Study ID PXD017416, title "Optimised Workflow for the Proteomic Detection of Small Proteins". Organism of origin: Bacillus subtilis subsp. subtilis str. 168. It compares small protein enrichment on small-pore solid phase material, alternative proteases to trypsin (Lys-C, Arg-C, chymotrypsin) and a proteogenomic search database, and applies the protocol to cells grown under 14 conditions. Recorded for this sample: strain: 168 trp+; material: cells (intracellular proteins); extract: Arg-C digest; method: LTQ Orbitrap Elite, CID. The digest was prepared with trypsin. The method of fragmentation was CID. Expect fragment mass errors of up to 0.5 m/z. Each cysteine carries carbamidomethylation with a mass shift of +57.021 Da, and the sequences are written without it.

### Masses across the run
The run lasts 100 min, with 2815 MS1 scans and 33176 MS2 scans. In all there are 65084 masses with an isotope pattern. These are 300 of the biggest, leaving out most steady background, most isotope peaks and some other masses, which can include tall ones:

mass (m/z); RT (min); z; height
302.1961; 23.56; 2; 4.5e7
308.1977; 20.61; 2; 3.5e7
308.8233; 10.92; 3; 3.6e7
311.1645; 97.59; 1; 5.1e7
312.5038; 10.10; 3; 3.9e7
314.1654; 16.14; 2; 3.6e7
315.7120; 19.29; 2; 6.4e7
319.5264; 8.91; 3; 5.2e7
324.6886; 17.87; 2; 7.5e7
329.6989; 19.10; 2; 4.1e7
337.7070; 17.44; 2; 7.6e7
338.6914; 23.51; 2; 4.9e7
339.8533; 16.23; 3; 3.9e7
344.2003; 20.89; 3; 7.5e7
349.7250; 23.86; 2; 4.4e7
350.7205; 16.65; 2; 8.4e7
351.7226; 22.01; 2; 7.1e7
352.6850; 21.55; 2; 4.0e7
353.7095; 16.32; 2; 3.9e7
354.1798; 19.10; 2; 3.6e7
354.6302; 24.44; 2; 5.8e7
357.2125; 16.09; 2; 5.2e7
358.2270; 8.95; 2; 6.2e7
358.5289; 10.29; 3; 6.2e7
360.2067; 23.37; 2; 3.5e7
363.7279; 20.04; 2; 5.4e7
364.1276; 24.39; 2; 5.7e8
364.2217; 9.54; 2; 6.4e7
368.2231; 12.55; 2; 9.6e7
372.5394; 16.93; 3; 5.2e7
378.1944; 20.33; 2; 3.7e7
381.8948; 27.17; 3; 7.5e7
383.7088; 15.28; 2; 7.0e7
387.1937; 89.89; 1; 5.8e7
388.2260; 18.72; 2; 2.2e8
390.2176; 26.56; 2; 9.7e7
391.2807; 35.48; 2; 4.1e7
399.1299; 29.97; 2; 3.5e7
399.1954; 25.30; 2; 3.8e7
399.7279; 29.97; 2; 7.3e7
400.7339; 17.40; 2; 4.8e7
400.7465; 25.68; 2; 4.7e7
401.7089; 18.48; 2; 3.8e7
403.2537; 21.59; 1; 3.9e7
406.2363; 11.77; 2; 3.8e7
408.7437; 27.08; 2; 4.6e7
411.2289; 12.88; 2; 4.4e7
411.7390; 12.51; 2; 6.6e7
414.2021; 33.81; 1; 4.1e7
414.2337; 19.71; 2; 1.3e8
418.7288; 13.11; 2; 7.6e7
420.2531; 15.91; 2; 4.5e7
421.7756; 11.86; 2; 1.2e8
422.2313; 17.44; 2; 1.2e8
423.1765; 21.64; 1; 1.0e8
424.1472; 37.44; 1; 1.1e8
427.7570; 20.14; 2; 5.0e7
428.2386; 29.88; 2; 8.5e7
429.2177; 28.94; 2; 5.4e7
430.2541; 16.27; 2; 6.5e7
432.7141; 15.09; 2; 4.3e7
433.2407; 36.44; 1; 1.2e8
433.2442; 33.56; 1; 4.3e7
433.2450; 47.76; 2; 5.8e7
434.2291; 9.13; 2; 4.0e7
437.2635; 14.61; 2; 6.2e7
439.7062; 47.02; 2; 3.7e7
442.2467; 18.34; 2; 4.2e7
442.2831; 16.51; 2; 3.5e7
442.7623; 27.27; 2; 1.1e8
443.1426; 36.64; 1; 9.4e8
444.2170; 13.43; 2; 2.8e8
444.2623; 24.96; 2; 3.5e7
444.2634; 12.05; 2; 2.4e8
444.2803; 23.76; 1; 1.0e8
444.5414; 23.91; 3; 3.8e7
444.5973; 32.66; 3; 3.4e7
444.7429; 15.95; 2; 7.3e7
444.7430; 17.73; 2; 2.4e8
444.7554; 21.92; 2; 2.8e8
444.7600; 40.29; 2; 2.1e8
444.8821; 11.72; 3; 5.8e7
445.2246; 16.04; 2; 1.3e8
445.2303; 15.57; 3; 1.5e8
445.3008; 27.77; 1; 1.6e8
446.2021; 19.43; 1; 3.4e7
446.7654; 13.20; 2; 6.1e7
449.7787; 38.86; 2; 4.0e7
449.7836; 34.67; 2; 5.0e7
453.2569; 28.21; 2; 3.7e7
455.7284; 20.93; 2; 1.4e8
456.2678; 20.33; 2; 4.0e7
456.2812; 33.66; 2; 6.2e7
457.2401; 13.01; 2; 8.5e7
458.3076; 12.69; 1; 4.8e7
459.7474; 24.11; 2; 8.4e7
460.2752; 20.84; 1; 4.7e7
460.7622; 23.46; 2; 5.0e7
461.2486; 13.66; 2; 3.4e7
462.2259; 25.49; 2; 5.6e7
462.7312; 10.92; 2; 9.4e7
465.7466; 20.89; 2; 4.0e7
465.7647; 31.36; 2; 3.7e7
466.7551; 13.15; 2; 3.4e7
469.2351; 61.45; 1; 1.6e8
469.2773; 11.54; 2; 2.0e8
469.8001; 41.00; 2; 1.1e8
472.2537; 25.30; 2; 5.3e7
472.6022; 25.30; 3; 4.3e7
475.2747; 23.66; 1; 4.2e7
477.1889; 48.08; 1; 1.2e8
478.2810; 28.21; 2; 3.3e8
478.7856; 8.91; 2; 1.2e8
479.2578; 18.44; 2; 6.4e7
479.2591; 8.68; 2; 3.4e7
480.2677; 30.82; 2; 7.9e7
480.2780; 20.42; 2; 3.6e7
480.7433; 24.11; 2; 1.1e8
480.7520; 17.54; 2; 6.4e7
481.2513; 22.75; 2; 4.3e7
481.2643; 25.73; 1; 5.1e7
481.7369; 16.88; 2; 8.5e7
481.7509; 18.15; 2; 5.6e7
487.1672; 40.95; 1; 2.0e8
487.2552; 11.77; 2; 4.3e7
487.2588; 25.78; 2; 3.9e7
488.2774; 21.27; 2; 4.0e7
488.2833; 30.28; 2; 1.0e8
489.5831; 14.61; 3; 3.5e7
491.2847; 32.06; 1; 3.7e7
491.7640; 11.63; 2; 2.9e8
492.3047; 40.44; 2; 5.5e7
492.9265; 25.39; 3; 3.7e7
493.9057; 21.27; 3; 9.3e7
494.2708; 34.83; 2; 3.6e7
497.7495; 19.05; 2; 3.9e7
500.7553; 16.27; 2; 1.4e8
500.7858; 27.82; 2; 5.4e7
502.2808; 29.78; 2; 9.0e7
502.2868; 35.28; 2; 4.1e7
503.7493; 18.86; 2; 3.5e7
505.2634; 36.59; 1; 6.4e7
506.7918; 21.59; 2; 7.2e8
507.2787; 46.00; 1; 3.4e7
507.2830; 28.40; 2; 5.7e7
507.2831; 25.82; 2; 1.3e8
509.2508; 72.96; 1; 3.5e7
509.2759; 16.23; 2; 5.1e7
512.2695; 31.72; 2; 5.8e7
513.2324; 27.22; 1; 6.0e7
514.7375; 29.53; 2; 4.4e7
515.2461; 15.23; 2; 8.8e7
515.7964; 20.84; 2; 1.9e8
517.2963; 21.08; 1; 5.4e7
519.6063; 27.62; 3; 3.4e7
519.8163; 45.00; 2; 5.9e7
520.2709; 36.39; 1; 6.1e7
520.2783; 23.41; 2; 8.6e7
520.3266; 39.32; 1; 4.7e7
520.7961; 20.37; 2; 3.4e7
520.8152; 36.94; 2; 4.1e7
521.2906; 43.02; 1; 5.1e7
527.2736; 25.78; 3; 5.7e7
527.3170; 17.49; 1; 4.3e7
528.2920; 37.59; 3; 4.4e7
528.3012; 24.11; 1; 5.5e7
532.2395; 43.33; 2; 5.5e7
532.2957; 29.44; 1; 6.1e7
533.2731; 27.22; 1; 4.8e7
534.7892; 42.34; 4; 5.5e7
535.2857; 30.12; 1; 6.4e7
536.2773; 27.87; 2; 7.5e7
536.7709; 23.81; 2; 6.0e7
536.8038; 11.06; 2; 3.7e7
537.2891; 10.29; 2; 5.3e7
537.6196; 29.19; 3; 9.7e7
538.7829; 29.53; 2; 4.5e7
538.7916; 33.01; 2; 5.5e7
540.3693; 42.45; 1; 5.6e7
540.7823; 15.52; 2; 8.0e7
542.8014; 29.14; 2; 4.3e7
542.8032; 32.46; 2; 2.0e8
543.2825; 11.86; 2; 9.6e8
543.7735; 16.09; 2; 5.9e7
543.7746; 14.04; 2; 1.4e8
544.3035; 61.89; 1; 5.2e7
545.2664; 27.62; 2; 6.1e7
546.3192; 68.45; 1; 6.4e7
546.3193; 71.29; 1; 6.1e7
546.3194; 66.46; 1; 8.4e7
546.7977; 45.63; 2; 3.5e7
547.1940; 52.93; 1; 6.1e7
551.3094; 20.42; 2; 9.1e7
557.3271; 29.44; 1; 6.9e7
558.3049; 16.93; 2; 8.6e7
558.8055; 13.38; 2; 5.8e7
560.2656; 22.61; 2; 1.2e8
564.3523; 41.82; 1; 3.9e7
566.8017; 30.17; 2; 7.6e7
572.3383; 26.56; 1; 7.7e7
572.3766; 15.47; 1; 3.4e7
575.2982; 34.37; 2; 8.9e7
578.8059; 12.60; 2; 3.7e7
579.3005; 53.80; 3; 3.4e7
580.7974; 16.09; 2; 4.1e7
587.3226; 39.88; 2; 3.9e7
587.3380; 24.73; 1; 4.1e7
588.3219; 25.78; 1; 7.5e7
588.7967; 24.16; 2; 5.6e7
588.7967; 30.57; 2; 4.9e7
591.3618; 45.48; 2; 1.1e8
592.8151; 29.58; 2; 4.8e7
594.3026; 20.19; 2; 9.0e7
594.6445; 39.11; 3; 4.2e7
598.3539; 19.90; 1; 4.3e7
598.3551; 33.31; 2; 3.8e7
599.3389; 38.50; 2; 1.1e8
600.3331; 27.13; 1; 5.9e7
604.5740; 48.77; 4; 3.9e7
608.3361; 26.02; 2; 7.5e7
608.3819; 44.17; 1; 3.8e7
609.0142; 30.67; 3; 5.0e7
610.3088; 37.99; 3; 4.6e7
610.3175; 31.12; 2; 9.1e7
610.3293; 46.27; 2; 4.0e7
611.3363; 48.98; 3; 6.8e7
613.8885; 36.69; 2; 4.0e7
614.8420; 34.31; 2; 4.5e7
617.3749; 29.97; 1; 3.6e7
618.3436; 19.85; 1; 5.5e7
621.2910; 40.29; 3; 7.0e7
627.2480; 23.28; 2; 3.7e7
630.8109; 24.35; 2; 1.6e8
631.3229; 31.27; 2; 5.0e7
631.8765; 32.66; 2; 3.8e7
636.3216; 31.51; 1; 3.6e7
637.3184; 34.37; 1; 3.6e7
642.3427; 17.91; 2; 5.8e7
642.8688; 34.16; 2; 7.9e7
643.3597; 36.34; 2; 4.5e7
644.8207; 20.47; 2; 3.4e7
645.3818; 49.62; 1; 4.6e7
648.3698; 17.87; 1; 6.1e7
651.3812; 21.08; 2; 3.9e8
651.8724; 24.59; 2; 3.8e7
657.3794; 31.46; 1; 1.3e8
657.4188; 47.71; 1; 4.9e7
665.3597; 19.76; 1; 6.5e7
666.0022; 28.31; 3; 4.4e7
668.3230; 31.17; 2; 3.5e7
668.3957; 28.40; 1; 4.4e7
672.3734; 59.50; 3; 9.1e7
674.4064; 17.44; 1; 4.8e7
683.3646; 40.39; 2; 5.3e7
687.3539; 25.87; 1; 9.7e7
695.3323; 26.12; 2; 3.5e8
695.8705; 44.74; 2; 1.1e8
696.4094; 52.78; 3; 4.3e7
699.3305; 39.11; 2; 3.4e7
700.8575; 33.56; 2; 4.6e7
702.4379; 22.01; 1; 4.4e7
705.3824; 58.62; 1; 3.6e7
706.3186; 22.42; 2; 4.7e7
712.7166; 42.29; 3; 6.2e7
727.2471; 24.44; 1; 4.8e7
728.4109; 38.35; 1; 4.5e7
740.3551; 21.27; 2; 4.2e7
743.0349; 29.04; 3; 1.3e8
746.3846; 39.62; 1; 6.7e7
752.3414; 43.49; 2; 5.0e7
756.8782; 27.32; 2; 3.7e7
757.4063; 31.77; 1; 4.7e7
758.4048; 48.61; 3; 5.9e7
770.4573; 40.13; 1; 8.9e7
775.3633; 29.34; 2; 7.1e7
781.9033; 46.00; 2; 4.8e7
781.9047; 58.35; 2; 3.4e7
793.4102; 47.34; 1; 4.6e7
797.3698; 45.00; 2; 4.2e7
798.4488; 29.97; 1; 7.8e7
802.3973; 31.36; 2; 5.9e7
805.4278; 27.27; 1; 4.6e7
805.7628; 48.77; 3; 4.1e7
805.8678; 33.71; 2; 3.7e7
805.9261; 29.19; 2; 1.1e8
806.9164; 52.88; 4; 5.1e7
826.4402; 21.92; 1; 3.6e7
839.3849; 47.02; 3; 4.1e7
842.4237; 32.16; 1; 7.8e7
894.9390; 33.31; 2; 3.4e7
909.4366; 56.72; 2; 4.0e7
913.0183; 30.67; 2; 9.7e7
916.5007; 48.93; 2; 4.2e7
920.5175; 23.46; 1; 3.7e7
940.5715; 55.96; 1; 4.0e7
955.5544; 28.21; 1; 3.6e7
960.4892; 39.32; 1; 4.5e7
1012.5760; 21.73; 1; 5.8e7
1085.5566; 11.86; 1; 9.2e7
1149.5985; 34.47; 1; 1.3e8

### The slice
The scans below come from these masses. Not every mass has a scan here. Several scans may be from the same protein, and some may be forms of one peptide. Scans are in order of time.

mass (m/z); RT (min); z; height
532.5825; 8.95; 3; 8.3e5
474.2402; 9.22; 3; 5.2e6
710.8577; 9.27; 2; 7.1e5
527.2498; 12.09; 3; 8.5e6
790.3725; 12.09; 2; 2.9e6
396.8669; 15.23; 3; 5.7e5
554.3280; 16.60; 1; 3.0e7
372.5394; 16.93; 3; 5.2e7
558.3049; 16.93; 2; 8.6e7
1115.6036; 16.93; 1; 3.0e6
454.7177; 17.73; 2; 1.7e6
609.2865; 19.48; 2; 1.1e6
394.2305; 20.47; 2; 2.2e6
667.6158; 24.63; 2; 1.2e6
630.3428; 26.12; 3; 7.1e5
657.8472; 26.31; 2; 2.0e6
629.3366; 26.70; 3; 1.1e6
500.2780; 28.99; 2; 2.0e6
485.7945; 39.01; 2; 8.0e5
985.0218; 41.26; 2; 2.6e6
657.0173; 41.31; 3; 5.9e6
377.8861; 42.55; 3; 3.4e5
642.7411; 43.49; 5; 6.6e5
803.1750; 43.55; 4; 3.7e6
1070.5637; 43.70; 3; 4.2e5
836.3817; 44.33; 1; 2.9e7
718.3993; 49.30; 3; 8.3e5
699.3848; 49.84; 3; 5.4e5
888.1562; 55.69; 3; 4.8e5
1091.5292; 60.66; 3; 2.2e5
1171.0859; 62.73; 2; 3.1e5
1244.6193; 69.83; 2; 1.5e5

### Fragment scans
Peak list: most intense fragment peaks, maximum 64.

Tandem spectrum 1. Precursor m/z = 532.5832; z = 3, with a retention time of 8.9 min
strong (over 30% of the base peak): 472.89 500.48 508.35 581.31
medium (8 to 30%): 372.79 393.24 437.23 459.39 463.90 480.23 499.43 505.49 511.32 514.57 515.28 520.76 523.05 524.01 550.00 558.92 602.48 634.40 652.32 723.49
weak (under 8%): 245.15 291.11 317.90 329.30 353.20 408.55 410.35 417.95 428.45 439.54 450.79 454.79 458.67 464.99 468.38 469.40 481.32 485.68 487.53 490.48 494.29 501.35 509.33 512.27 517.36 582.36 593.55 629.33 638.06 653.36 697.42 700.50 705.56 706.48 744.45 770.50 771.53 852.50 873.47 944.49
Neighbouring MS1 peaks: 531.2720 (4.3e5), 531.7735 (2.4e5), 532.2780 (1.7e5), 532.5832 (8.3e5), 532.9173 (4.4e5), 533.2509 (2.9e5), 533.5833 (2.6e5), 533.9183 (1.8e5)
Suggested sequence: GKKDEADEAATSAM[Oxidation]R (0.99)
Protein: Fructose-1,6-bisphosphatase class 2 (glpX, Q03224)
Annotated peaks: 372.79: b7²⁺ | 393.24: y3 | 437.23: b8²⁺ | 463.90: b9-H2O²⁺ | 472.89: b9²⁺ | 480.23: y4 | 481.32: y4 iso1 | 499.43: b10-H2O²⁺ | 508.35: b10²⁺ | 550.00: b11-H2O²⁺ | 558.92: b11²⁺ | 581.31: y5 | 582.36: y5 iso1 | 602.48: b12²⁺ | 629.33: b6 | 634.40: y6-H2O | 652.32: y6 | 653.36: y6 iso1 | 723.49: y7 | 744.45: b7 | 852.50: y8 | 873.47: b8 | 944.49: b9

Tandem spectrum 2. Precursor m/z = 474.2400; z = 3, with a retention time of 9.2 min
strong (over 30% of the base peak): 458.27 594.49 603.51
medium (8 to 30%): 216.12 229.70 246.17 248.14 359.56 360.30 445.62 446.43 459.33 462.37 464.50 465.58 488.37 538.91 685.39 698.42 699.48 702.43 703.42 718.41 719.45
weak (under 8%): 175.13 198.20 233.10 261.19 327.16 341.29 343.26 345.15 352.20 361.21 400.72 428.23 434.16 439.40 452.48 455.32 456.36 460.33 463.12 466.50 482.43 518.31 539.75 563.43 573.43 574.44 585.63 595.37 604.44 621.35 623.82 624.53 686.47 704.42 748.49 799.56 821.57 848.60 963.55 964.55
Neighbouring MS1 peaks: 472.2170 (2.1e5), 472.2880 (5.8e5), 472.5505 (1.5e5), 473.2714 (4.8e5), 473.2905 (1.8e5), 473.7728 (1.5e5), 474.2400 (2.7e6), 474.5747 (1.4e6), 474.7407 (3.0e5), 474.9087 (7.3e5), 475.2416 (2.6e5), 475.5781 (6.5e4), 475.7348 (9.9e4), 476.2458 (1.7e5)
Suggested sequence: SKETKEPYPADR (0.99)
Protein: L-Lysine--8-amino-7-oxononanoate transaminase (bioK, P53555)
Annotated peaks: 175.13: y1 | 198.20: b2-H2O | 216.12: b2 | 229.70: y4²⁺ | 345.15: b3 | 352.20: b6²⁺ | 359.56: y6²⁺ or y9³⁺ | 400.72: b7²⁺ | 428.23: b4-H2O | 445.62: y11³⁺ | 458.27: y4 | 459.33: y4 iso1 | 482.43: b8²⁺ | 488.37: y8²⁺ | 538.91: y9²⁺ | 574.44: b5 | 594.49: y10-H2O²⁺ | 603.51: y10²⁺ | 621.35: y5 | 623.82: b11²⁺ | 685.39: b6-H2O | 686.47: b6-H2O iso1 | 718.41: y6 | 719.45: y6 iso1 | 963.55: b8 | 964.55: b8 iso1

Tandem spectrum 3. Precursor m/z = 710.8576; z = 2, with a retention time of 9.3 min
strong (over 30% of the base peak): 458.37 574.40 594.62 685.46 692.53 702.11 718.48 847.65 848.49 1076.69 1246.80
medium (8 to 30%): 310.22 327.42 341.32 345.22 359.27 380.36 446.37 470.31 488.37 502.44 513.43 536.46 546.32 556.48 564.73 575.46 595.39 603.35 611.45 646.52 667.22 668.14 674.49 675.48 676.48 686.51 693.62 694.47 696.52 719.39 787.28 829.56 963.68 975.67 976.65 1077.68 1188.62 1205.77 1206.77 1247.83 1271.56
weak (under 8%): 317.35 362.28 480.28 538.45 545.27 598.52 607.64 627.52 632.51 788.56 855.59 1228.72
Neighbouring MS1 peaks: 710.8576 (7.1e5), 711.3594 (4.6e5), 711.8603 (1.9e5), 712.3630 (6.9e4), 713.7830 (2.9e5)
Same neutral mass as scan 2, in a different charge state and at about the same time. Shared peaks include that scan's b3, b5, b8, y4, y6 and y8²⁺.
Suggested sequence: SKETKEPYPADR (0.99)
Protein: L-Lysine--8-amino-7-oxononanoate transaminase (bioK, P53555)
Annotated peaks: 317.35: a3 | 345.22: b3 | 446.37: b4 | 458.37: y4 | 488.37: y8²⁺ | 556.48: b5-H2O | 574.40: b5 | 575.46: b5 iso1 | 594.62: y10-H2O²⁺ | 603.35: y10²⁺ or y5-H2O | 685.46: b6-H2O | 702.11: precursor-H2O²⁺ | 718.48: y6 | 719.39: y6 iso1 | 829.56: y7-H2O | 847.65: y7 | 848.49: y7 iso1 | 963.68: b8 | 975.67: y8 | 976.65: y8 iso1 | 1076.69: y9 | 1077.68: y9 iso1 | 1205.77: y10 | 1206.77: y10 iso1 | 1228.72: b11-H2O | 1246.80: b11 | 1247.83: b11 iso1

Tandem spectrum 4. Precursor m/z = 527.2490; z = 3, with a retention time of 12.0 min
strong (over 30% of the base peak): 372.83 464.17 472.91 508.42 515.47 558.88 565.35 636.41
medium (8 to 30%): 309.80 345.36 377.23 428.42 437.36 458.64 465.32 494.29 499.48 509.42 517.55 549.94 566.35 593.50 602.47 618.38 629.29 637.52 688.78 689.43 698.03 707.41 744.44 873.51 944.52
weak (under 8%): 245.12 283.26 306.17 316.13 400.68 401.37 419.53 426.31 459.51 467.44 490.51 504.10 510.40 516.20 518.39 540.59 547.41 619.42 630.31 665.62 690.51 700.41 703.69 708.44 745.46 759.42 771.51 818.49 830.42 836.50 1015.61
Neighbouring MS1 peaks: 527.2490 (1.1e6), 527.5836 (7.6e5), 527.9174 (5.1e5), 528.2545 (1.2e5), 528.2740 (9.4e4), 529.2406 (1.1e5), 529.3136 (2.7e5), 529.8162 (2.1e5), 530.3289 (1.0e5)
Relative to scan 1, this peptide measures about 16.00 Da lighter. Shared peaks include scan 1's b7²⁺, b8, b8²⁺, b9, b9²⁺, b10²⁺, b11²⁺ and b12²⁺. Moved by the same mass: that scan's y3 to 377.23, y4 to 464.17, y5 to 565.35, y6 to 636.41, y7 to 707.41.
Suggested sequence: GKKDEADEAATSAMR (0.99)
Protein: Fructose-1,6-bisphosphatase class 2 (glpX, Q03224)
Annotated peaks: 283.26: y5²⁺ | 306.17: y2 | 345.36: y7-H2O²⁺ | 372.83: b7²⁺ | 377.23: y3 | 428.42: b8-H2O²⁺ | 437.36: b8²⁺ | 464.17: y4 | 465.32: y4 iso1 | 472.91: b9²⁺ | 499.48: b10-H2O²⁺ | 508.42: b10²⁺ | 547.41: y5-H2O | 549.94: b11-H2O²⁺ | 558.88: b11²⁺ | 565.35: y5 | 566.35: y5 iso1 | 593.50: b12-H2O²⁺ | 602.47: b12²⁺ | 618.38: y6-H2O | 636.41: y6 | 637.52: y6 iso1 | 698.03: y13²⁺ | 707.41: y7 | 708.44: y7 iso1 | 744.44: b7 | 745.46: b7 iso1 | 836.50: y8 | 873.51: b8 | 944.52: b9 | 1015.61: b10

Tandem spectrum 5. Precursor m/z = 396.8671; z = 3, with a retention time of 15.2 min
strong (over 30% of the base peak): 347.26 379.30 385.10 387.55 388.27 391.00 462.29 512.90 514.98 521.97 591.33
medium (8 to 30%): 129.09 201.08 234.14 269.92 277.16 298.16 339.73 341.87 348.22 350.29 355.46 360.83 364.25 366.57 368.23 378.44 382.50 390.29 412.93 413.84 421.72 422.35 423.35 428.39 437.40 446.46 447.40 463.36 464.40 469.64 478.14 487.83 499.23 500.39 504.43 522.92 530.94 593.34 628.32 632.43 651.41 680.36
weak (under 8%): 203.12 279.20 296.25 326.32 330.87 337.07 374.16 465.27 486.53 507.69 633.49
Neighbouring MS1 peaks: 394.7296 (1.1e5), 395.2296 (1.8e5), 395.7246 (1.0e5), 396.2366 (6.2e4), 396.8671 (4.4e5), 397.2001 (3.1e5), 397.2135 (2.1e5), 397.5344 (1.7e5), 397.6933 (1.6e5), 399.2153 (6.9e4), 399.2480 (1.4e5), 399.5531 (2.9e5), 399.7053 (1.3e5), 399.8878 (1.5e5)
Suggested sequence: CHKMGLDLSK (0.99)
Protein: Fructose-1,6-bisphosphatase class 2 (glpX, Q03224)
Annotated peaks: 129.09: y1-H2O | 234.14: y2 | 298.16: b2 | 347.26: y3 | 364.25: b6²⁺ | 382.50: y7²⁺ | 391.00: precursor-H2O³⁺ | 421.72: b7²⁺ | 446.46: y8²⁺ | 462.29: y4 | 512.90: b9-H2O²⁺ | 514.98: y9²⁺ | 521.97: b9²⁺ | 632.43: y6 | 633.49: y6 iso1

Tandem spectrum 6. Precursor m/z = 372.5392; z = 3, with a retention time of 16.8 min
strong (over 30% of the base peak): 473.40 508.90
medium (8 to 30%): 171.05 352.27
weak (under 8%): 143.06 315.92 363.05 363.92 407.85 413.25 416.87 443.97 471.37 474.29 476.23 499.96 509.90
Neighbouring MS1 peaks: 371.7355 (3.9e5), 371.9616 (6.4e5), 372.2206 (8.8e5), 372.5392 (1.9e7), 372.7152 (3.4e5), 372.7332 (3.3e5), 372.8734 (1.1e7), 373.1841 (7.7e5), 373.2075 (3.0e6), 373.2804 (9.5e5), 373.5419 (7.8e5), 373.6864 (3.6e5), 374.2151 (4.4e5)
Suggested sequence: VALEVKEGDR (0.99)
Protein: Co-chaperonin GroES (groES, P28599)
Annotated peaks: 143.06: a2 | 171.05: b2 | 352.27: y6²⁺ | 407.85: y7-H2O²⁺ | 416.87: y7²⁺ | 473.40: y8²⁺ | 508.90: y9²⁺

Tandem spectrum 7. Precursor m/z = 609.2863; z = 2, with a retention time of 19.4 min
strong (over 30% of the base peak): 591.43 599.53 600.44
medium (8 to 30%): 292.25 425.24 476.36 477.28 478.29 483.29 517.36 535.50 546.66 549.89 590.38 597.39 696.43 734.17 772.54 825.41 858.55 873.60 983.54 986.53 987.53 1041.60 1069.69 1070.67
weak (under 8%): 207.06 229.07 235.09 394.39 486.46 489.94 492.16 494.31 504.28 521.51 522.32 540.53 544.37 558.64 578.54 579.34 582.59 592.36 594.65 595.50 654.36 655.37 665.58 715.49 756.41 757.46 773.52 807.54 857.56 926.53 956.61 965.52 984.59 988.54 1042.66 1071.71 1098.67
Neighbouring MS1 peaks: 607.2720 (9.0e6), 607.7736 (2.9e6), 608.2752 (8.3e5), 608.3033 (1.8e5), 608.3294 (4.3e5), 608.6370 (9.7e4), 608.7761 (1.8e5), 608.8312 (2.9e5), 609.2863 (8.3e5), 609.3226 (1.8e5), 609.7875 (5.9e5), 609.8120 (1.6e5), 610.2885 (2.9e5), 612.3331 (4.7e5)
Suggested sequence: YAGTEVKYEGT (0.99)
Protein: Co-chaperonin GroES (groES, P28599)
Annotated peaks: 235.09: b2 | 292.25: b3 | 483.29: y9-H2O²⁺ | 494.31: a5 | 504.28: b5-H2O | 522.32: b5 | 549.89: b10²⁺ | 597.39: y5 | 600.44: precursor-H2O²⁺ | 696.43: y6 | 807.54: y7-H2O | 825.41: y7 | 926.53: y8 | 965.52: y9-H2O | 983.54: y9 | 984.59: y9 iso1 | 1041.60: b9 | 1042.66: b9 iso1 | 1098.67: b10

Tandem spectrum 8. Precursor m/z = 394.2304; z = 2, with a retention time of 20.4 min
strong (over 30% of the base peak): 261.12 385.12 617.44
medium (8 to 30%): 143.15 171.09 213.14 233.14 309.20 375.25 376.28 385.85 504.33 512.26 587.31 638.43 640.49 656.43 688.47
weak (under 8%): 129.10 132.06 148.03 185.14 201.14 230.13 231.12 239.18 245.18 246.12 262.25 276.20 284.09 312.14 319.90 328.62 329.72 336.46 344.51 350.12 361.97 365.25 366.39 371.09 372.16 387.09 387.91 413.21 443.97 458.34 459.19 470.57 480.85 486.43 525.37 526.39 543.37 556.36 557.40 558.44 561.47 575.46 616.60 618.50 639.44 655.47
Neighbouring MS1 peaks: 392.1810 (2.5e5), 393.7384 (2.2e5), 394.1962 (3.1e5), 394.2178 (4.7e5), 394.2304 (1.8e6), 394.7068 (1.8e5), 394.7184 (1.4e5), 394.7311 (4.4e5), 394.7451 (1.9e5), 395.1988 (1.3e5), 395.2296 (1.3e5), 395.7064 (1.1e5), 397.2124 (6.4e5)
Suggested sequence: VALEVKE (0.99)
Protein: Co-chaperonin GroES (groES, P28599)
Annotated peaks: 143.15: a2 | 148.03: y1 | 171.09: b2 | 276.20: y2 | 284.09: b3 | 309.20: y5²⁺ | 375.25: y3 | 385.12: precursor-H2O²⁺ | 413.21: b4 | 504.33: y4 | 512.26: b5 | 617.44: y5 | 618.50: y5 iso1 | 640.49: b6 | 688.47: y6

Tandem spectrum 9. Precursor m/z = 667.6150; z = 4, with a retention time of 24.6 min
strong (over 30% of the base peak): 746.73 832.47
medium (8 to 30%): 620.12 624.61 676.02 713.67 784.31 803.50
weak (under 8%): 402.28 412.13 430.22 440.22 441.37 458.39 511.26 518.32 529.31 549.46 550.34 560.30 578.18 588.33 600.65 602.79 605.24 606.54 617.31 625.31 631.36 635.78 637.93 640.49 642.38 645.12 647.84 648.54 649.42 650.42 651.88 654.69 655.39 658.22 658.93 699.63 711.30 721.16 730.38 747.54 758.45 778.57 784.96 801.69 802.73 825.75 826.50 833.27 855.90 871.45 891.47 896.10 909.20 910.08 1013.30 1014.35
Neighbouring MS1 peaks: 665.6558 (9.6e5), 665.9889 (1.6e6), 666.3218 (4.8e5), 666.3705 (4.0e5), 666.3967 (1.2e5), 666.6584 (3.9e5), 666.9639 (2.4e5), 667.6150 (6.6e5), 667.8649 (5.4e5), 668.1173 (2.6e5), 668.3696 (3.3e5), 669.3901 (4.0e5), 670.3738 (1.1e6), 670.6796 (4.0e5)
Suggested sequence: TASGIVLPDSAKEKPQEGKIVAAGSGR at M+1 (0.75); TASGIVLPDSAKEKPQ[Deamidated]EGKIVAAGSGR (0.20)
Protein: Co-chaperonin GroES (groES, P28599)
Annotated peaks (best match): 412.13: b5-H2O | 518.32: y6 | 617.31: y7 | 642.38: b7 | 676.02: y20³⁺ | 713.67: y21³⁺ | 730.38: y8 | 746.73: y22³⁺ | 784.31: y23³⁺ | 832.47: y25³⁺ | 1013.30: y20²⁺

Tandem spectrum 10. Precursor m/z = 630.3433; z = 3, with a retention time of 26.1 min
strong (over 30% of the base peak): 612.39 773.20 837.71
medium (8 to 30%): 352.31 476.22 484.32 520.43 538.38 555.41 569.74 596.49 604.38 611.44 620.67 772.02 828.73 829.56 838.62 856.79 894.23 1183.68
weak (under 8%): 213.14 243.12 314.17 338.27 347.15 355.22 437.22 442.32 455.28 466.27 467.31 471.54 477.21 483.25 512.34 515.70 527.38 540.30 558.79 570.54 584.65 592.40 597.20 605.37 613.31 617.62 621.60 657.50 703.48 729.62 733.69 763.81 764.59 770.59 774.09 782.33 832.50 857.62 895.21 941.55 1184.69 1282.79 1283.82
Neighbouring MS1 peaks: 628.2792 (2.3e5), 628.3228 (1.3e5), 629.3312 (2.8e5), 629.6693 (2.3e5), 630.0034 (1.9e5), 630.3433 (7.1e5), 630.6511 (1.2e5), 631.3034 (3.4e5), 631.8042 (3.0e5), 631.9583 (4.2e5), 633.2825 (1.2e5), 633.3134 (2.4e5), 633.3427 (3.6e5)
Suggested sequence: VLESGERVALEVKEGDR at M+3 (0.99)
Protein: Co-chaperonin GroES (groES, P28599)
Annotated peaks: 213.14: b2 | 314.17: a3 | 347.15: y3 | 352.31: y6²⁺ | 471.54: b9²⁺ | 476.22: y4 | 477.21: y4 iso1 | 592.40: b11²⁺ | 596.49: y16³⁺ | 604.38: y5 | 605.37: y5 iso1 | 703.48: y6 | 729.62: y13²⁺ | 770.59: b14²⁺ | 773.20: y14²⁺ | 828.73: y15-H2O²⁺ | 832.50: y7 | 837.71: y15²⁺ | 856.79: b16²⁺ | 894.23: y16²⁺ | 941.55: b9 | 1183.68: b11 | 1184.69: b11 iso1 | 1282.79: b12 | 1283.82: b12 iso1

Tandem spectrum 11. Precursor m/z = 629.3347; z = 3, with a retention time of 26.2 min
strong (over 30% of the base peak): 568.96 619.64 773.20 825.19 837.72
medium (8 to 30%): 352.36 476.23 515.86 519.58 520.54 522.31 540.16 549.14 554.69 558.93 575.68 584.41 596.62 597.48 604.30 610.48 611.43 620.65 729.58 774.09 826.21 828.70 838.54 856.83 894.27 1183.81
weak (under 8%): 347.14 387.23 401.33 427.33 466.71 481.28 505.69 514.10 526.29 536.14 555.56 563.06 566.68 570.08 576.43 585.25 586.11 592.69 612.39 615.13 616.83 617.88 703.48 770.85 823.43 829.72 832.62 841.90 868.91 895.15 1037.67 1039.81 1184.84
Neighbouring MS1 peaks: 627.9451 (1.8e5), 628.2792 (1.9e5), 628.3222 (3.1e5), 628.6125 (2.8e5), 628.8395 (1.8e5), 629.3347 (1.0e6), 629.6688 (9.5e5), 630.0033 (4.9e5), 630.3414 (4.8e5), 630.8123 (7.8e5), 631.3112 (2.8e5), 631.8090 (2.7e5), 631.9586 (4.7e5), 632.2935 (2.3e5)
Suggested sequence: VLESGERVALEVKEGDR (0.99)
Protein: Co-chaperonin GroES (groES, P28599)
Annotated peaks: 347.14: y3 | 352.36: y6²⁺ | 476.23: y4 | 515.86: y14³⁺ | 596.62: y16³⁺ | 604.30: y5 | 703.48: y6 | 729.58: y13²⁺ | 773.20: y14²⁺ | 832.62: y7 | 837.72: y15²⁺ | 856.83: b16²⁺ | 894.27: y16²⁺ | 1183.81: b11 | 1184.84: b11 iso1

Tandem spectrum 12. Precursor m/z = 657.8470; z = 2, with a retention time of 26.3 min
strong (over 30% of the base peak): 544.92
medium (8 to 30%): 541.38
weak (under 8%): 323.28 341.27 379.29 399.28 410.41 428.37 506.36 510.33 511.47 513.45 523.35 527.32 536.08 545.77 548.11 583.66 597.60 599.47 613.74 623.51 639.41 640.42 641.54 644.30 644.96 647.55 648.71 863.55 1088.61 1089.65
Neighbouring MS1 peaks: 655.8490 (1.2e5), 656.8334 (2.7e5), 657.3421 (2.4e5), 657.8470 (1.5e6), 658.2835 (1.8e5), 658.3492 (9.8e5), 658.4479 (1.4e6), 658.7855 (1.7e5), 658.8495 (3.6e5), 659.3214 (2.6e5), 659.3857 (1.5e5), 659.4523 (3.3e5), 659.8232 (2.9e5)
Suggested sequence: LLPQSEEEITR (0.75)
Protein: Fructose-1,6-bisphosphatase class 2 (glpX, Q03224), if the peptide is right
Annotated peaks: 544.92: y9²⁺ | 640.42: a6 | 863.55: y7 | 1088.61: y9 | 1089.65: y9 iso1

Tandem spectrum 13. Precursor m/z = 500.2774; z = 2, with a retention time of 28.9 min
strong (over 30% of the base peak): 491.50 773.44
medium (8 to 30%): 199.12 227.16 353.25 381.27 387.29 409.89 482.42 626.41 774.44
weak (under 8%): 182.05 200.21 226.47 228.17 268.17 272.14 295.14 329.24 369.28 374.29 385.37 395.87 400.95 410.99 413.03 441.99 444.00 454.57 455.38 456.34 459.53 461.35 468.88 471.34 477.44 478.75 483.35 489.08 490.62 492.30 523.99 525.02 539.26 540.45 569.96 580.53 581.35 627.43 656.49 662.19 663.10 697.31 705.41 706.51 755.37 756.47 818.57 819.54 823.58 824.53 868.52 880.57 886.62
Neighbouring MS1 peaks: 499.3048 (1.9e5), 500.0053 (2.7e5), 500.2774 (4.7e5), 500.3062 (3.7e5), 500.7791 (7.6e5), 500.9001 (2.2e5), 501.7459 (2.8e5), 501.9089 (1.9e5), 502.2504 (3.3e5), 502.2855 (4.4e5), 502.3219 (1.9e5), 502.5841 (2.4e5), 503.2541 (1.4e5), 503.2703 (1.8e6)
Suggested sequence: IIFSKYAGT (0.99)
Protein: Co-chaperonin GroES (groES, P28599)
Annotated peaks: 199.12: a2 | 227.16: b2 | 374.29: b3 | 387.29: y7²⁺ | 491.50: precursor-H2O²⁺ | 539.26: y5 | 626.41: y6 | 627.43: y6 iso1 | 755.37: y7-H2O | 773.44: y7 | 774.44: y7 iso1 | 823.58: b7 | 824.53: b7 iso1 | 868.52: y8-H2O | 880.57: b8

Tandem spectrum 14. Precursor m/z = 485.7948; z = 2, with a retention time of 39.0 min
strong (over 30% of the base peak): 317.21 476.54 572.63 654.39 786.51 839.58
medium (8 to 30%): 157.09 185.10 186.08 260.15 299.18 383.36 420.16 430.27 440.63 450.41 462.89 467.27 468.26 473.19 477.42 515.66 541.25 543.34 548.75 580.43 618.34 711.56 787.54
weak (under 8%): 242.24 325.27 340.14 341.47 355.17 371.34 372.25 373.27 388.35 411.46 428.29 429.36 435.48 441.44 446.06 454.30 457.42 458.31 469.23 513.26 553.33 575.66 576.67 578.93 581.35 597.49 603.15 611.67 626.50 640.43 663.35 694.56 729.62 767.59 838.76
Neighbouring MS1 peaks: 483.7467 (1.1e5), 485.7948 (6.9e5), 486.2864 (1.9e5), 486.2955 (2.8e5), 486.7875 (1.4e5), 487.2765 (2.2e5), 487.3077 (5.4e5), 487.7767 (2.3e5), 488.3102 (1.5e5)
Suggested sequence: ALGGEIIGKL (0.99)
Protein: Fructose-1,6-bisphosphatase class 2 (glpX, Q03224)
Annotated peaks: 157.09: a2 | 185.10: b2 | 260.15: y2 | 299.18: b4 | 317.21: y3 | 428.29: b5 | 430.27: y4 | 450.41: y9²⁺ | 476.54: precursor-H2O²⁺ | 513.26: a6 | 541.25: b6 | 543.34: y5 | 654.39: b7 | 786.51: y8 | 787.54: y8 iso1 | 839.58: b9

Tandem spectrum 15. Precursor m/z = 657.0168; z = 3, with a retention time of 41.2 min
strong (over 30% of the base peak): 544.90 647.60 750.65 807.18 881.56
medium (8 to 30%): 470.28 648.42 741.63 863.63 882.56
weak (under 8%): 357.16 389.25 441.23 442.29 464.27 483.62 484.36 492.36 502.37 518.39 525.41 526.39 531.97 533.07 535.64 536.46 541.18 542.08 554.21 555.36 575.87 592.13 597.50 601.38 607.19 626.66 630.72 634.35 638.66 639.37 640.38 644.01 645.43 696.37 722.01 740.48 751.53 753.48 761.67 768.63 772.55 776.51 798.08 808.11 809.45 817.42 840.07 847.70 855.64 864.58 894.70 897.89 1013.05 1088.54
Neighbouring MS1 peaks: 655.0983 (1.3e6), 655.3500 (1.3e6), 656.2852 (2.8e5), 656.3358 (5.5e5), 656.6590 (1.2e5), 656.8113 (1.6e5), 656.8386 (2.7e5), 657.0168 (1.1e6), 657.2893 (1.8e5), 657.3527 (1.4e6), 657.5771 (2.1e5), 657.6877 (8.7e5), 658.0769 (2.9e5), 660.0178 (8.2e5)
Suggested sequence: GGEIIGKLLPQSEEEITR (0.90)
Protein: Fructose-1,6-bisphosphatase class 2 (glpX, Q03224)
Annotated peaks: 357.16: b4 | 389.25: y3 | 470.28: b5 | 518.39: y4 | 544.90: y9²⁺ | 601.38: y10²⁺ | 722.01: y12²⁺ | 741.63: y13-H2O²⁺ | 750.65: y13²⁺ | 807.18: y14²⁺ | 863.63: y15²⁺ | 881.56: b9 | 882.56: b9 iso1 | 1088.54: y9

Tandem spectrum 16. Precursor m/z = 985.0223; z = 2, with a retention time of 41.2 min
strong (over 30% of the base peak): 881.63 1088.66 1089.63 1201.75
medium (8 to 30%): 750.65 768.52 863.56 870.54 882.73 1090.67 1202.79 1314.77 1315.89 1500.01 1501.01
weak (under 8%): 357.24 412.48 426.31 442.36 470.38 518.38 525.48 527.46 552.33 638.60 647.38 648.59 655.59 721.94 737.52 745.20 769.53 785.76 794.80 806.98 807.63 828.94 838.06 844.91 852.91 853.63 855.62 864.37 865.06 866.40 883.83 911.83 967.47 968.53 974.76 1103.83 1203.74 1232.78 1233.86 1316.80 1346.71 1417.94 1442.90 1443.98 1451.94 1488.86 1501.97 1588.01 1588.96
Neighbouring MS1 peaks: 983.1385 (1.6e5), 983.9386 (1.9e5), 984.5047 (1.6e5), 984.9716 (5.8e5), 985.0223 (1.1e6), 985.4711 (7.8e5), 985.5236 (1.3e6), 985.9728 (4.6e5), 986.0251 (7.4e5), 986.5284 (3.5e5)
Same neutral mass as scan 15, in a different charge state and at about the same time. Recurring here: that scan's b4, b5, b9, y4 and y9.
Suggested sequence: GGEIIGKLLPQSEEEITR (0.90)
Protein: Fructose-1,6-bisphosphatase class 2 (glpX, Q03224)
Annotated peaks: 357.24: b4 | 442.36: a5 | 470.38: b5 | 518.38: y4 | 527.46: b6 | 638.60: b7-NH3 | 647.38: y5 | 655.59: b7 | 750.65: b8-H2O or y13²⁺ | 768.52: b8 | 769.53: b8 iso1 | 853.63: a9 | 863.56: y7 | 881.63: b9 | 882.73: b9 iso1 | 1088.66: y9 | 1089.63: y9 iso1 | 1201.75: y10 | 1202.79: y10 iso1 | 1314.77: y11 | 1315.89: y11 iso1 | 1442.90: y12 | 1443.98: y12 iso1 | 1451.94: b14 | 1500.01: y13 | 1501.01: y13 iso1

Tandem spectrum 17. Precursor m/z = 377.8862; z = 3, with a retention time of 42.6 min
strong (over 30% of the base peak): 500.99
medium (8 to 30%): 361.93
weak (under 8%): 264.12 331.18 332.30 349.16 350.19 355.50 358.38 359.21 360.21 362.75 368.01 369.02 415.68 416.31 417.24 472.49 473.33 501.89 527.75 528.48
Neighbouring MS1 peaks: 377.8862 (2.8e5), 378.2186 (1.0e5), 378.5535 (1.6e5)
Suggested sequence: MGLDLSKVLR (0.90)
Protein: Fructose-1,6-bisphosphatase class 2 (glpX, Q03224)
Annotated peaks: 358.38: y6²⁺ | 472.49: y8²⁺ | 500.99: y9²⁺

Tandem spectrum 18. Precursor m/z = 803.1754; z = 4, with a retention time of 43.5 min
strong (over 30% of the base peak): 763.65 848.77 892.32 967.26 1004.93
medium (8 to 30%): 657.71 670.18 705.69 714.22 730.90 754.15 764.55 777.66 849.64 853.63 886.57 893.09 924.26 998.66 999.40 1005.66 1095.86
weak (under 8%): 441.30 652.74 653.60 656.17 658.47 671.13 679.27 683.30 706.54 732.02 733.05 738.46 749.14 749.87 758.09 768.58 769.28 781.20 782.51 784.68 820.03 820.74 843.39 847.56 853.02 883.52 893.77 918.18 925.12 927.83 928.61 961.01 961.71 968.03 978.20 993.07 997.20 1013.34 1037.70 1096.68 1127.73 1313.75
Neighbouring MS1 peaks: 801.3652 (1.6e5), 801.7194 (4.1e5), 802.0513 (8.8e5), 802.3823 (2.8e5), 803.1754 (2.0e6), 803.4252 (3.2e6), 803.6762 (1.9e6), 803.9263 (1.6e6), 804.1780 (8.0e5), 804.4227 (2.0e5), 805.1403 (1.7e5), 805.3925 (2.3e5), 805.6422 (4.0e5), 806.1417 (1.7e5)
Suggested sequence: VVIELVESEEKTASGIVLPDSAKEKPQEGK (0.99)
Protein: Co-chaperonin GroES (groES, P28599)
Annotated peaks: 441.30: b4 | 653.60: b6 | 657.71: y12²⁺ | 714.22: y13²⁺ or b13²⁺ | 763.65: y14²⁺ | 777.66: b15-H2O²⁺ | 782.51: b7 | 820.03: y15²⁺ | 848.77: y16²⁺ | 886.57: y25³⁺ | 892.32: y17²⁺ or b17²⁺ | 924.26: y26³⁺ | 967.26: y27³⁺ | 978.20: y19²⁺ | 998.66: b9 | 1004.93: y28³⁺ | 1127.73: b10 | 1313.75: y12

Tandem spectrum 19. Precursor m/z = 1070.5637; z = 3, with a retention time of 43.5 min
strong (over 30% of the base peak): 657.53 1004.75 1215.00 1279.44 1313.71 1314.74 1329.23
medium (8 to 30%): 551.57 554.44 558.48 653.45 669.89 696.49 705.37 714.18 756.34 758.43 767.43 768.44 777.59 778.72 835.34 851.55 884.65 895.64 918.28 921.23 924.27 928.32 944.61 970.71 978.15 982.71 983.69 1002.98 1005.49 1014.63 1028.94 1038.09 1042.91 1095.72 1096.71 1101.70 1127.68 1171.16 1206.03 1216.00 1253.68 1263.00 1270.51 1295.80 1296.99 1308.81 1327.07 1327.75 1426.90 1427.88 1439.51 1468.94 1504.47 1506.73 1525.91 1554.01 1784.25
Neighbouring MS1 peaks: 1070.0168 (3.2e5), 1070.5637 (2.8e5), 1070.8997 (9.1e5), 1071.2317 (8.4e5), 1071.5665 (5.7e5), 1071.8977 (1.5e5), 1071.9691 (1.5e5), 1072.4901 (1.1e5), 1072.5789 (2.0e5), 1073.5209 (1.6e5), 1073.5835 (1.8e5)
Same neutral mass as scan 18, at another charge and at about the same time. The peaks in common include that scan's b6, b10, y12, y12²⁺, y19²⁺, y26³⁺ and y28³⁺.
Suggested sequence: VVIELVESEEKTASGIVLPDSAKEKPQEGK (0.90)
Protein: Co-chaperonin GroES (groES, P28599)
Annotated peaks: 551.57: y10²⁺ | 554.44: b5 | 558.48: y5 | 653.45: b6 | 657.53: y12²⁺ | 714.18: y13²⁺ | 777.59: b15-H2O²⁺ | 851.55: b8-H2O | 924.27: y26³⁺ | 978.15: y19²⁺ | 1004.75: y28³⁺ | 1014.63: y9 | 1101.70: y10 | 1127.68: b10 | 1171.16: y22²⁺ | 1215.00: y23²⁺ | 1263.00: b24²⁺ | 1279.44: y24²⁺ | 1295.80: y12-H2O | 1296.99: y12-H2O iso1 | 1313.71: y12 | 1314.74: y12 iso1 | 1327.07: b25²⁺ | 1426.90: y13 | 1439.51: b27²⁺ | 1506.73: y28²⁺ | 1525.91: y14 | 1784.25: b17

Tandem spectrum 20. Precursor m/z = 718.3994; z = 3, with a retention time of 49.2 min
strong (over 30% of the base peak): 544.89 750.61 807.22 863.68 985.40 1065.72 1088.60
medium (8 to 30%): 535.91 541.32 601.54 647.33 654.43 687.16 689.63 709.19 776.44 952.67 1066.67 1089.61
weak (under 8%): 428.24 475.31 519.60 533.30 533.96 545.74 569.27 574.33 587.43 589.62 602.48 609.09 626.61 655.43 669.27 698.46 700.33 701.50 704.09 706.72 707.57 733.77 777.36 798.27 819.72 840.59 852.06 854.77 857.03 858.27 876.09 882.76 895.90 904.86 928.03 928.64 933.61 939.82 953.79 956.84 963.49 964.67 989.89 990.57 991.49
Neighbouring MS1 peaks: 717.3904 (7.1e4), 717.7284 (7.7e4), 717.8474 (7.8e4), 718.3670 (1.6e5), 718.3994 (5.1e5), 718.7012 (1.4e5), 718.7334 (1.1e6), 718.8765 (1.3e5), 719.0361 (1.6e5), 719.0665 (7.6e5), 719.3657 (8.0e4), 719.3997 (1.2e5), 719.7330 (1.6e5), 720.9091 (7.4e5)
Relative to scan 16, the neutral mass is about 184.15 Da heavier. The peaks in common include that scan's y5 and y9. Shifted by that mass: scan 16's b4 to 541.32 (b6 here), b5 to 654.43 (b7 here), b8 to 952.67 (b10 here), b9 to 1065.72 (b11 here).
Suggested sequence: ALGGEIIGKLLPQSEEEITR (0.99)
Protein: Fructose-1,6-bisphosphatase class 2 (glpX, Q03224)
Annotated peaks: 428.24: b5 | 541.32: b6 | 544.89: y9²⁺ | 601.54: y10²⁺ | 647.33: y5 | 654.43: b7 | 655.43: b7 iso1 | 689.63: b14²⁺ | 750.61: y13²⁺ | 776.44: y6 | 777.36: y6 iso1 | 807.22: y14²⁺ | 863.68: y15²⁺ | 928.03: y16²⁺ | 952.67: b10 | 953.79: b10 iso1 | 985.40: y18²⁺ | 991.49: y8 | 1065.72: b11 | 1066.67: b11 iso1 | 1088.60: y9 | 1089.61: y9 iso1

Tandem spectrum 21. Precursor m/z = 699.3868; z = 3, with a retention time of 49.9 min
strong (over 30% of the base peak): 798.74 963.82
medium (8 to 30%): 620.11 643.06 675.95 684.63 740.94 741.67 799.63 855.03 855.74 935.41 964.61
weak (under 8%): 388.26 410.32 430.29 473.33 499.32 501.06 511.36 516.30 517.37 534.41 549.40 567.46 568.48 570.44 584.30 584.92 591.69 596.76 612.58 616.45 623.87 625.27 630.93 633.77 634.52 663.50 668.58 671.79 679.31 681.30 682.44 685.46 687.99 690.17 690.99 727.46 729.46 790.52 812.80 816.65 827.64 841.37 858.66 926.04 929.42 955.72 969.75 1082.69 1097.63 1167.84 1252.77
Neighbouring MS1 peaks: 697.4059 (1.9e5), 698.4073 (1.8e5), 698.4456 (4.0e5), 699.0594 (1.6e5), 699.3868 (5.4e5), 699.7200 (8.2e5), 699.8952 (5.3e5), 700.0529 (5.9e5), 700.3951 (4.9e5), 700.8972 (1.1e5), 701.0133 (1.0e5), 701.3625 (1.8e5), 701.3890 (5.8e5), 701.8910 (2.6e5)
Suggested sequence: AVGCIDIEAPVIDNLKAVAK (0.99)
Protein: Fructose-1,6-bisphosphatase class 2 (glpX, Q03224)
Annotated peaks: 516.30: y5 | 620.11: y12²⁺ or b12²⁺ | 643.06: y18³⁺ | 675.95: y19³⁺ or y13-NH3²⁺ | 684.63: y13²⁺ | 729.46: b7 | 740.94: y14²⁺ | 798.74: y15²⁺ | 855.03: y16²⁺ or b16²⁺ | 929.42: b9 | 935.41: y17²⁺ | 963.82: y18²⁺ | 1167.84: y11

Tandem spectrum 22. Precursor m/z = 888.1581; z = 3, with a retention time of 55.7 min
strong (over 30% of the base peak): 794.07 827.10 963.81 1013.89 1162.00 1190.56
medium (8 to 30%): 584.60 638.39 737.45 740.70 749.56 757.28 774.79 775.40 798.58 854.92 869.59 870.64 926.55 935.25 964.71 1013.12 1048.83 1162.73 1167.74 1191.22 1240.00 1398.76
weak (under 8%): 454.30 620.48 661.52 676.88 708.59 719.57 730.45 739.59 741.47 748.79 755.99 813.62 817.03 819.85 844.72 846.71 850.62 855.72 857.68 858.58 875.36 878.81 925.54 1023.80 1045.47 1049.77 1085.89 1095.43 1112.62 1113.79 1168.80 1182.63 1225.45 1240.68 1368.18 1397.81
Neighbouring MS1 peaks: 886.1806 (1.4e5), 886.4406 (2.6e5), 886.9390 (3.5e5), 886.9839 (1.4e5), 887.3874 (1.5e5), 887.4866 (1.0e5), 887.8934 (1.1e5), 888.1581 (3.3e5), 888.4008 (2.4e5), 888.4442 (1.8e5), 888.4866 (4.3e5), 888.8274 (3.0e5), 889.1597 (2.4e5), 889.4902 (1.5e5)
Compared with scan 21, this peptide measures about 566.31 Da heavier. The peaks in common include that scan's y11, y15²⁺, y17²⁺ and y18²⁺.
Suggested sequence: IAVGPEAVGCIDIEAPVIDNLKAVAK (0.99)
Protein: Fructose-1,6-bisphosphatase class 2 (glpX, Q03224)
Annotated peaks: 584.60: y11²⁺ | 638.39: b7 | 737.45: b8 | 774.79: y22³⁺ | 794.07: y23³⁺ | 798.58: y15²⁺ | 827.10: y24³⁺ | 854.92: y16²⁺ | 935.25: y17²⁺ | 963.81: y18²⁺ | 1013.12: y19²⁺ | 1048.83: y20²⁺ | 1162.00: y22²⁺ | 1167.74: y11 | 1168.80: y11 iso1 | 1182.63: b12 | 1190.56: y23²⁺ | 1240.00: y24²⁺

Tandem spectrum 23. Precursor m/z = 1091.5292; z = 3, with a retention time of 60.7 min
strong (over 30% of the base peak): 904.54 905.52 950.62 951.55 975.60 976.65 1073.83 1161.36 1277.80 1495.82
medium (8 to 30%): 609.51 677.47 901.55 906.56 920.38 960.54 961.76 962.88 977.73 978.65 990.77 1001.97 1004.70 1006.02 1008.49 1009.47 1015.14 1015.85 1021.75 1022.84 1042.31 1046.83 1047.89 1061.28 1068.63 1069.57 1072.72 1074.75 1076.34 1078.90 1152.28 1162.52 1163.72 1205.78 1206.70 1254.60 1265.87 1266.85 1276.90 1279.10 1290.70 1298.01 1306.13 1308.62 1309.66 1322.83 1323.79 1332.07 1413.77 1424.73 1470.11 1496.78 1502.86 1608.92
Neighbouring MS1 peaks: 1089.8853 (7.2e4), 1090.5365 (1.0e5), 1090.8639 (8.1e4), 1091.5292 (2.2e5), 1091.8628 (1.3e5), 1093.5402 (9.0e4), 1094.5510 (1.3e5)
Suggested sequence: DVFDTVPMKGTVVIGEGEMDEAPMLYIGEK at M+2 (0.80)
Protein: Fructose-1,6-bisphosphatase class 2 (glpX, Q03224), if the peptide is right
Annotated peaks: 609.51: y5 | 677.47: b6 | 950.62: y8 | 951.55: y8 iso1 | 1004.70: y9-NH3 | 1021.75: y9 | 1022.84: y9 iso1 | 1061.28: b20²⁺ | 1072.72: b10-H2O | 1152.28: b22-H2O²⁺ | 1161.36: b22²⁺ | 1265.87: y11 | 1266.85: y11 iso1 | 1290.70: b12 | 1298.01: y24²⁺ | 1322.83: b25-H2O²⁺ | 1332.07: b25²⁺ | 1470.11: b27²⁺ | 1502.86: b14

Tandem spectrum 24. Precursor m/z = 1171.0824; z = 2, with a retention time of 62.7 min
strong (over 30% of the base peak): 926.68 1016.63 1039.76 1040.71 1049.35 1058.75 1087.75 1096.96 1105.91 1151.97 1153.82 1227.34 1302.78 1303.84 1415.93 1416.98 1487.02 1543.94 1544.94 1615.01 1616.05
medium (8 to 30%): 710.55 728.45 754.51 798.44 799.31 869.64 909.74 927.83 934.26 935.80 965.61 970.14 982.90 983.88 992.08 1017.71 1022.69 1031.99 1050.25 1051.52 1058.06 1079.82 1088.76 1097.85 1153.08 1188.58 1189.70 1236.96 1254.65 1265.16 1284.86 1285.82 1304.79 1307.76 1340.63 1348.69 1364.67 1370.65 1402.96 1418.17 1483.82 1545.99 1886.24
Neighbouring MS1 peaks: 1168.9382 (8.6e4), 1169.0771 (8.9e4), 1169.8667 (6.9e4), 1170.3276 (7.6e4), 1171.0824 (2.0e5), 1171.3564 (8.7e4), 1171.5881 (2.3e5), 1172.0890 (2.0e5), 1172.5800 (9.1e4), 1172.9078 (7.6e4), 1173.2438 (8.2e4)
Suggested sequence: LINDGDVAGAINTAFDHTGVDIL (0.99)
Protein: Fructose-1,6-bisphosphatase class 2 (glpX, Q03224)
Annotated peaks: 710.55: b7-NH3 | 754.51: y7 | 869.64: y8 | 909.74: b10-NH3 | 926.68: b10 | 927.83: b10 iso1 | 1016.63: y9 | 1017.71: y9 iso1 | 1022.69: b11-NH3 | 1039.76: b11 | 1049.35: b21²⁺ or y21-H2O²⁺ | 1087.75: y10 | 1088.76: y10 iso1 | 1105.91: b22²⁺ or y22-H2O²⁺ | 1153.82: b12 | 1284.86: y12-H2O | 1285.82: y12-NH3 | 1302.78: y12 | 1303.84: y12 iso1 | 1307.76: b14-H2O | 1415.93: y13 | 1416.98: y13 iso1 | 1487.02: y14 | 1543.94: y15 | 1544.94: y15 iso1 | 1615.01: y16 | 1616.05: y16 iso1 | 1886.24: y19

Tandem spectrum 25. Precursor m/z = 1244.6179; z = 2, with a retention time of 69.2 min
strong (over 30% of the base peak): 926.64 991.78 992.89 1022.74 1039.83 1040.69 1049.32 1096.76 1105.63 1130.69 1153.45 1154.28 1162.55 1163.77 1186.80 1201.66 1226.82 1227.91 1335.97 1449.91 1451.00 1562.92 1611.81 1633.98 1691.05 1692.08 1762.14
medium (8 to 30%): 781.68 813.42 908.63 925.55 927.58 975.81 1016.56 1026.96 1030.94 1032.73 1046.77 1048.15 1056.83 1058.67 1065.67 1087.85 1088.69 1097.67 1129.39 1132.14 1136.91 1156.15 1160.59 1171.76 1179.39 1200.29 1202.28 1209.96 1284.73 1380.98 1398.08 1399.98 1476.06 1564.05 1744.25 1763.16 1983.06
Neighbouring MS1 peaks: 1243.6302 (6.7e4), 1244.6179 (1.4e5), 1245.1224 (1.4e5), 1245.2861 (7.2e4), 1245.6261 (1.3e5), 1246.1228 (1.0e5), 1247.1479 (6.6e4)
Compared with scan 24, this peptide measures about 147.07 Da heavier. The peaks in common include scan 24's b10 and b11. Shifted by that mass: that scan's y8 to 1016.56 (y9 here), y9 to 1163.77 (y10 here), y12 to 1449.91 (y13 here), y13 to 1562.92 (y14 here), y14 to 1633.98 (y15 here).
Suggested sequence: LINDGDVAGAINTAFDHTGVDILF (0.99)
Protein: Fructose-1,6-bisphosphatase class 2 (glpX, Q03224)
Annotated peaks: 781.68: b8-NH3 | 908.63: b10-H2O | 926.64: b10 | 927.58: b10 iso1 | 991.78: b20²⁺ | 1016.56: y9 | 1022.74: b11-NH3 | 1039.83: b11 | 1040.69: b11 iso1 | 1049.32: b21²⁺ | 1065.67: y21-H2O²⁺ | 1163.77: y10 | 1179.39: y23-H2O²⁺ | 1335.97: y12 | 1449.91: y13 | 1451.00: y13 iso1 | 1562.92: y14 | 1564.05: y14 iso1 | 1633.98: y15 | 1691.05: y16 | 1692.08: y16 iso1 | 1762.14: y17 | 1763.16: y17 iso1

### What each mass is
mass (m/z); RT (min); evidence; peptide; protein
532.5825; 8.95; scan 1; GKKDEADEAATSAM[Oxidation]R; glpX
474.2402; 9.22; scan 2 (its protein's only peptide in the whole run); SKETKEPYPADR; bioK (rests on one peptide)
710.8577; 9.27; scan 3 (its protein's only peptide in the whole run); SKETKEPYPADR; bioK (rests on one peptide)
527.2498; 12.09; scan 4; GKKDEADEAATSAMR; glpX
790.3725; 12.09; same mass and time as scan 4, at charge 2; GKKDEADEAATSAMR; glpX
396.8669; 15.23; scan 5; CHKMGLDLSK; glpX
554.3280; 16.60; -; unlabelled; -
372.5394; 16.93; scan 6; VALEVKEGDR; groES
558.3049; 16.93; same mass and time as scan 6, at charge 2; VALEVKEGDR; groES
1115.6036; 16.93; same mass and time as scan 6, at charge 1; VALEVKEGDR; groES
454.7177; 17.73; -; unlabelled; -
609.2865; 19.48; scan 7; YAGTEVKYEGT; groES
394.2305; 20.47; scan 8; VALEVKE; groES
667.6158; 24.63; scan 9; TASGIVLPDSAKEKPQEGKIVAAGSGR at M+1 (uncertain); groES
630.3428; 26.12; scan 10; VLESGERVALEVKEGDR at M+3; groES
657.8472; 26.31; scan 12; LLPQSEEEITR (uncertain); glpX, if the peptide is right
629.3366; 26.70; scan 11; VLESGERVALEVKEGDR; groES
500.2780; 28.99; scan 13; IIFSKYAGT; groES
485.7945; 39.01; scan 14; ALGGEIIGKL; glpX
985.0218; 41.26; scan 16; GGEIIGKLLPQSEEEITR; glpX
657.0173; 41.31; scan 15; GGEIIGKLLPQSEEEITR; glpX
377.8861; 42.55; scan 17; MGLDLSKVLR; glpX
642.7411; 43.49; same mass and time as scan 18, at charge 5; VVIELVESEEKTASGIVLPDSAKEKPQEGK; groES
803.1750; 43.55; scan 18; VVIELVESEEKTASGIVLPDSAKEKPQEGK; groES
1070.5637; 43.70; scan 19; VVIELVESEEKTASGIVLPDSAKEKPQEGK; groES
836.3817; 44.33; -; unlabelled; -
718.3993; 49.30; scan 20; ALGGEIIGKLLPQSEEEITR; glpX
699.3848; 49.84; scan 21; AVGCIDIEAPVIDNLKAVAK; glpX
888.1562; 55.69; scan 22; IAVGPEAVGCIDIEAPVIDNLKAVAK; glpX
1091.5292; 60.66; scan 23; DVFDTVPMKGTVVIGEGEMDEAPMLYIGEK at M+2 (uncertain); glpX, if the peptide is right
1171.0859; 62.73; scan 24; LINDGDVAGAINTAFDHTGVDIL; glpX
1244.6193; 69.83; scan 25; LINDGDVAGAINTAFDHTGVDILF; glpX

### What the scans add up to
- Scans 1, 4, 5, 14, 15, 16, 17, 20, 21, 22, 24 and 25: 10 peptides of Fructose-1,6-bisphosphatase class 2 (glpX, Q03224). These scans cover residues 27-41, 123-148, 183-206 and 223-255 of its 321 residues. Scans 12 and 23 may belong here too.
- Scans 6, 7, 8, 9, 10, 11, 13, 18 and 19: 7 peptides of Co-chaperonin GroES (groES, P28599). These scans cover residues 9-79 of its 94 residues.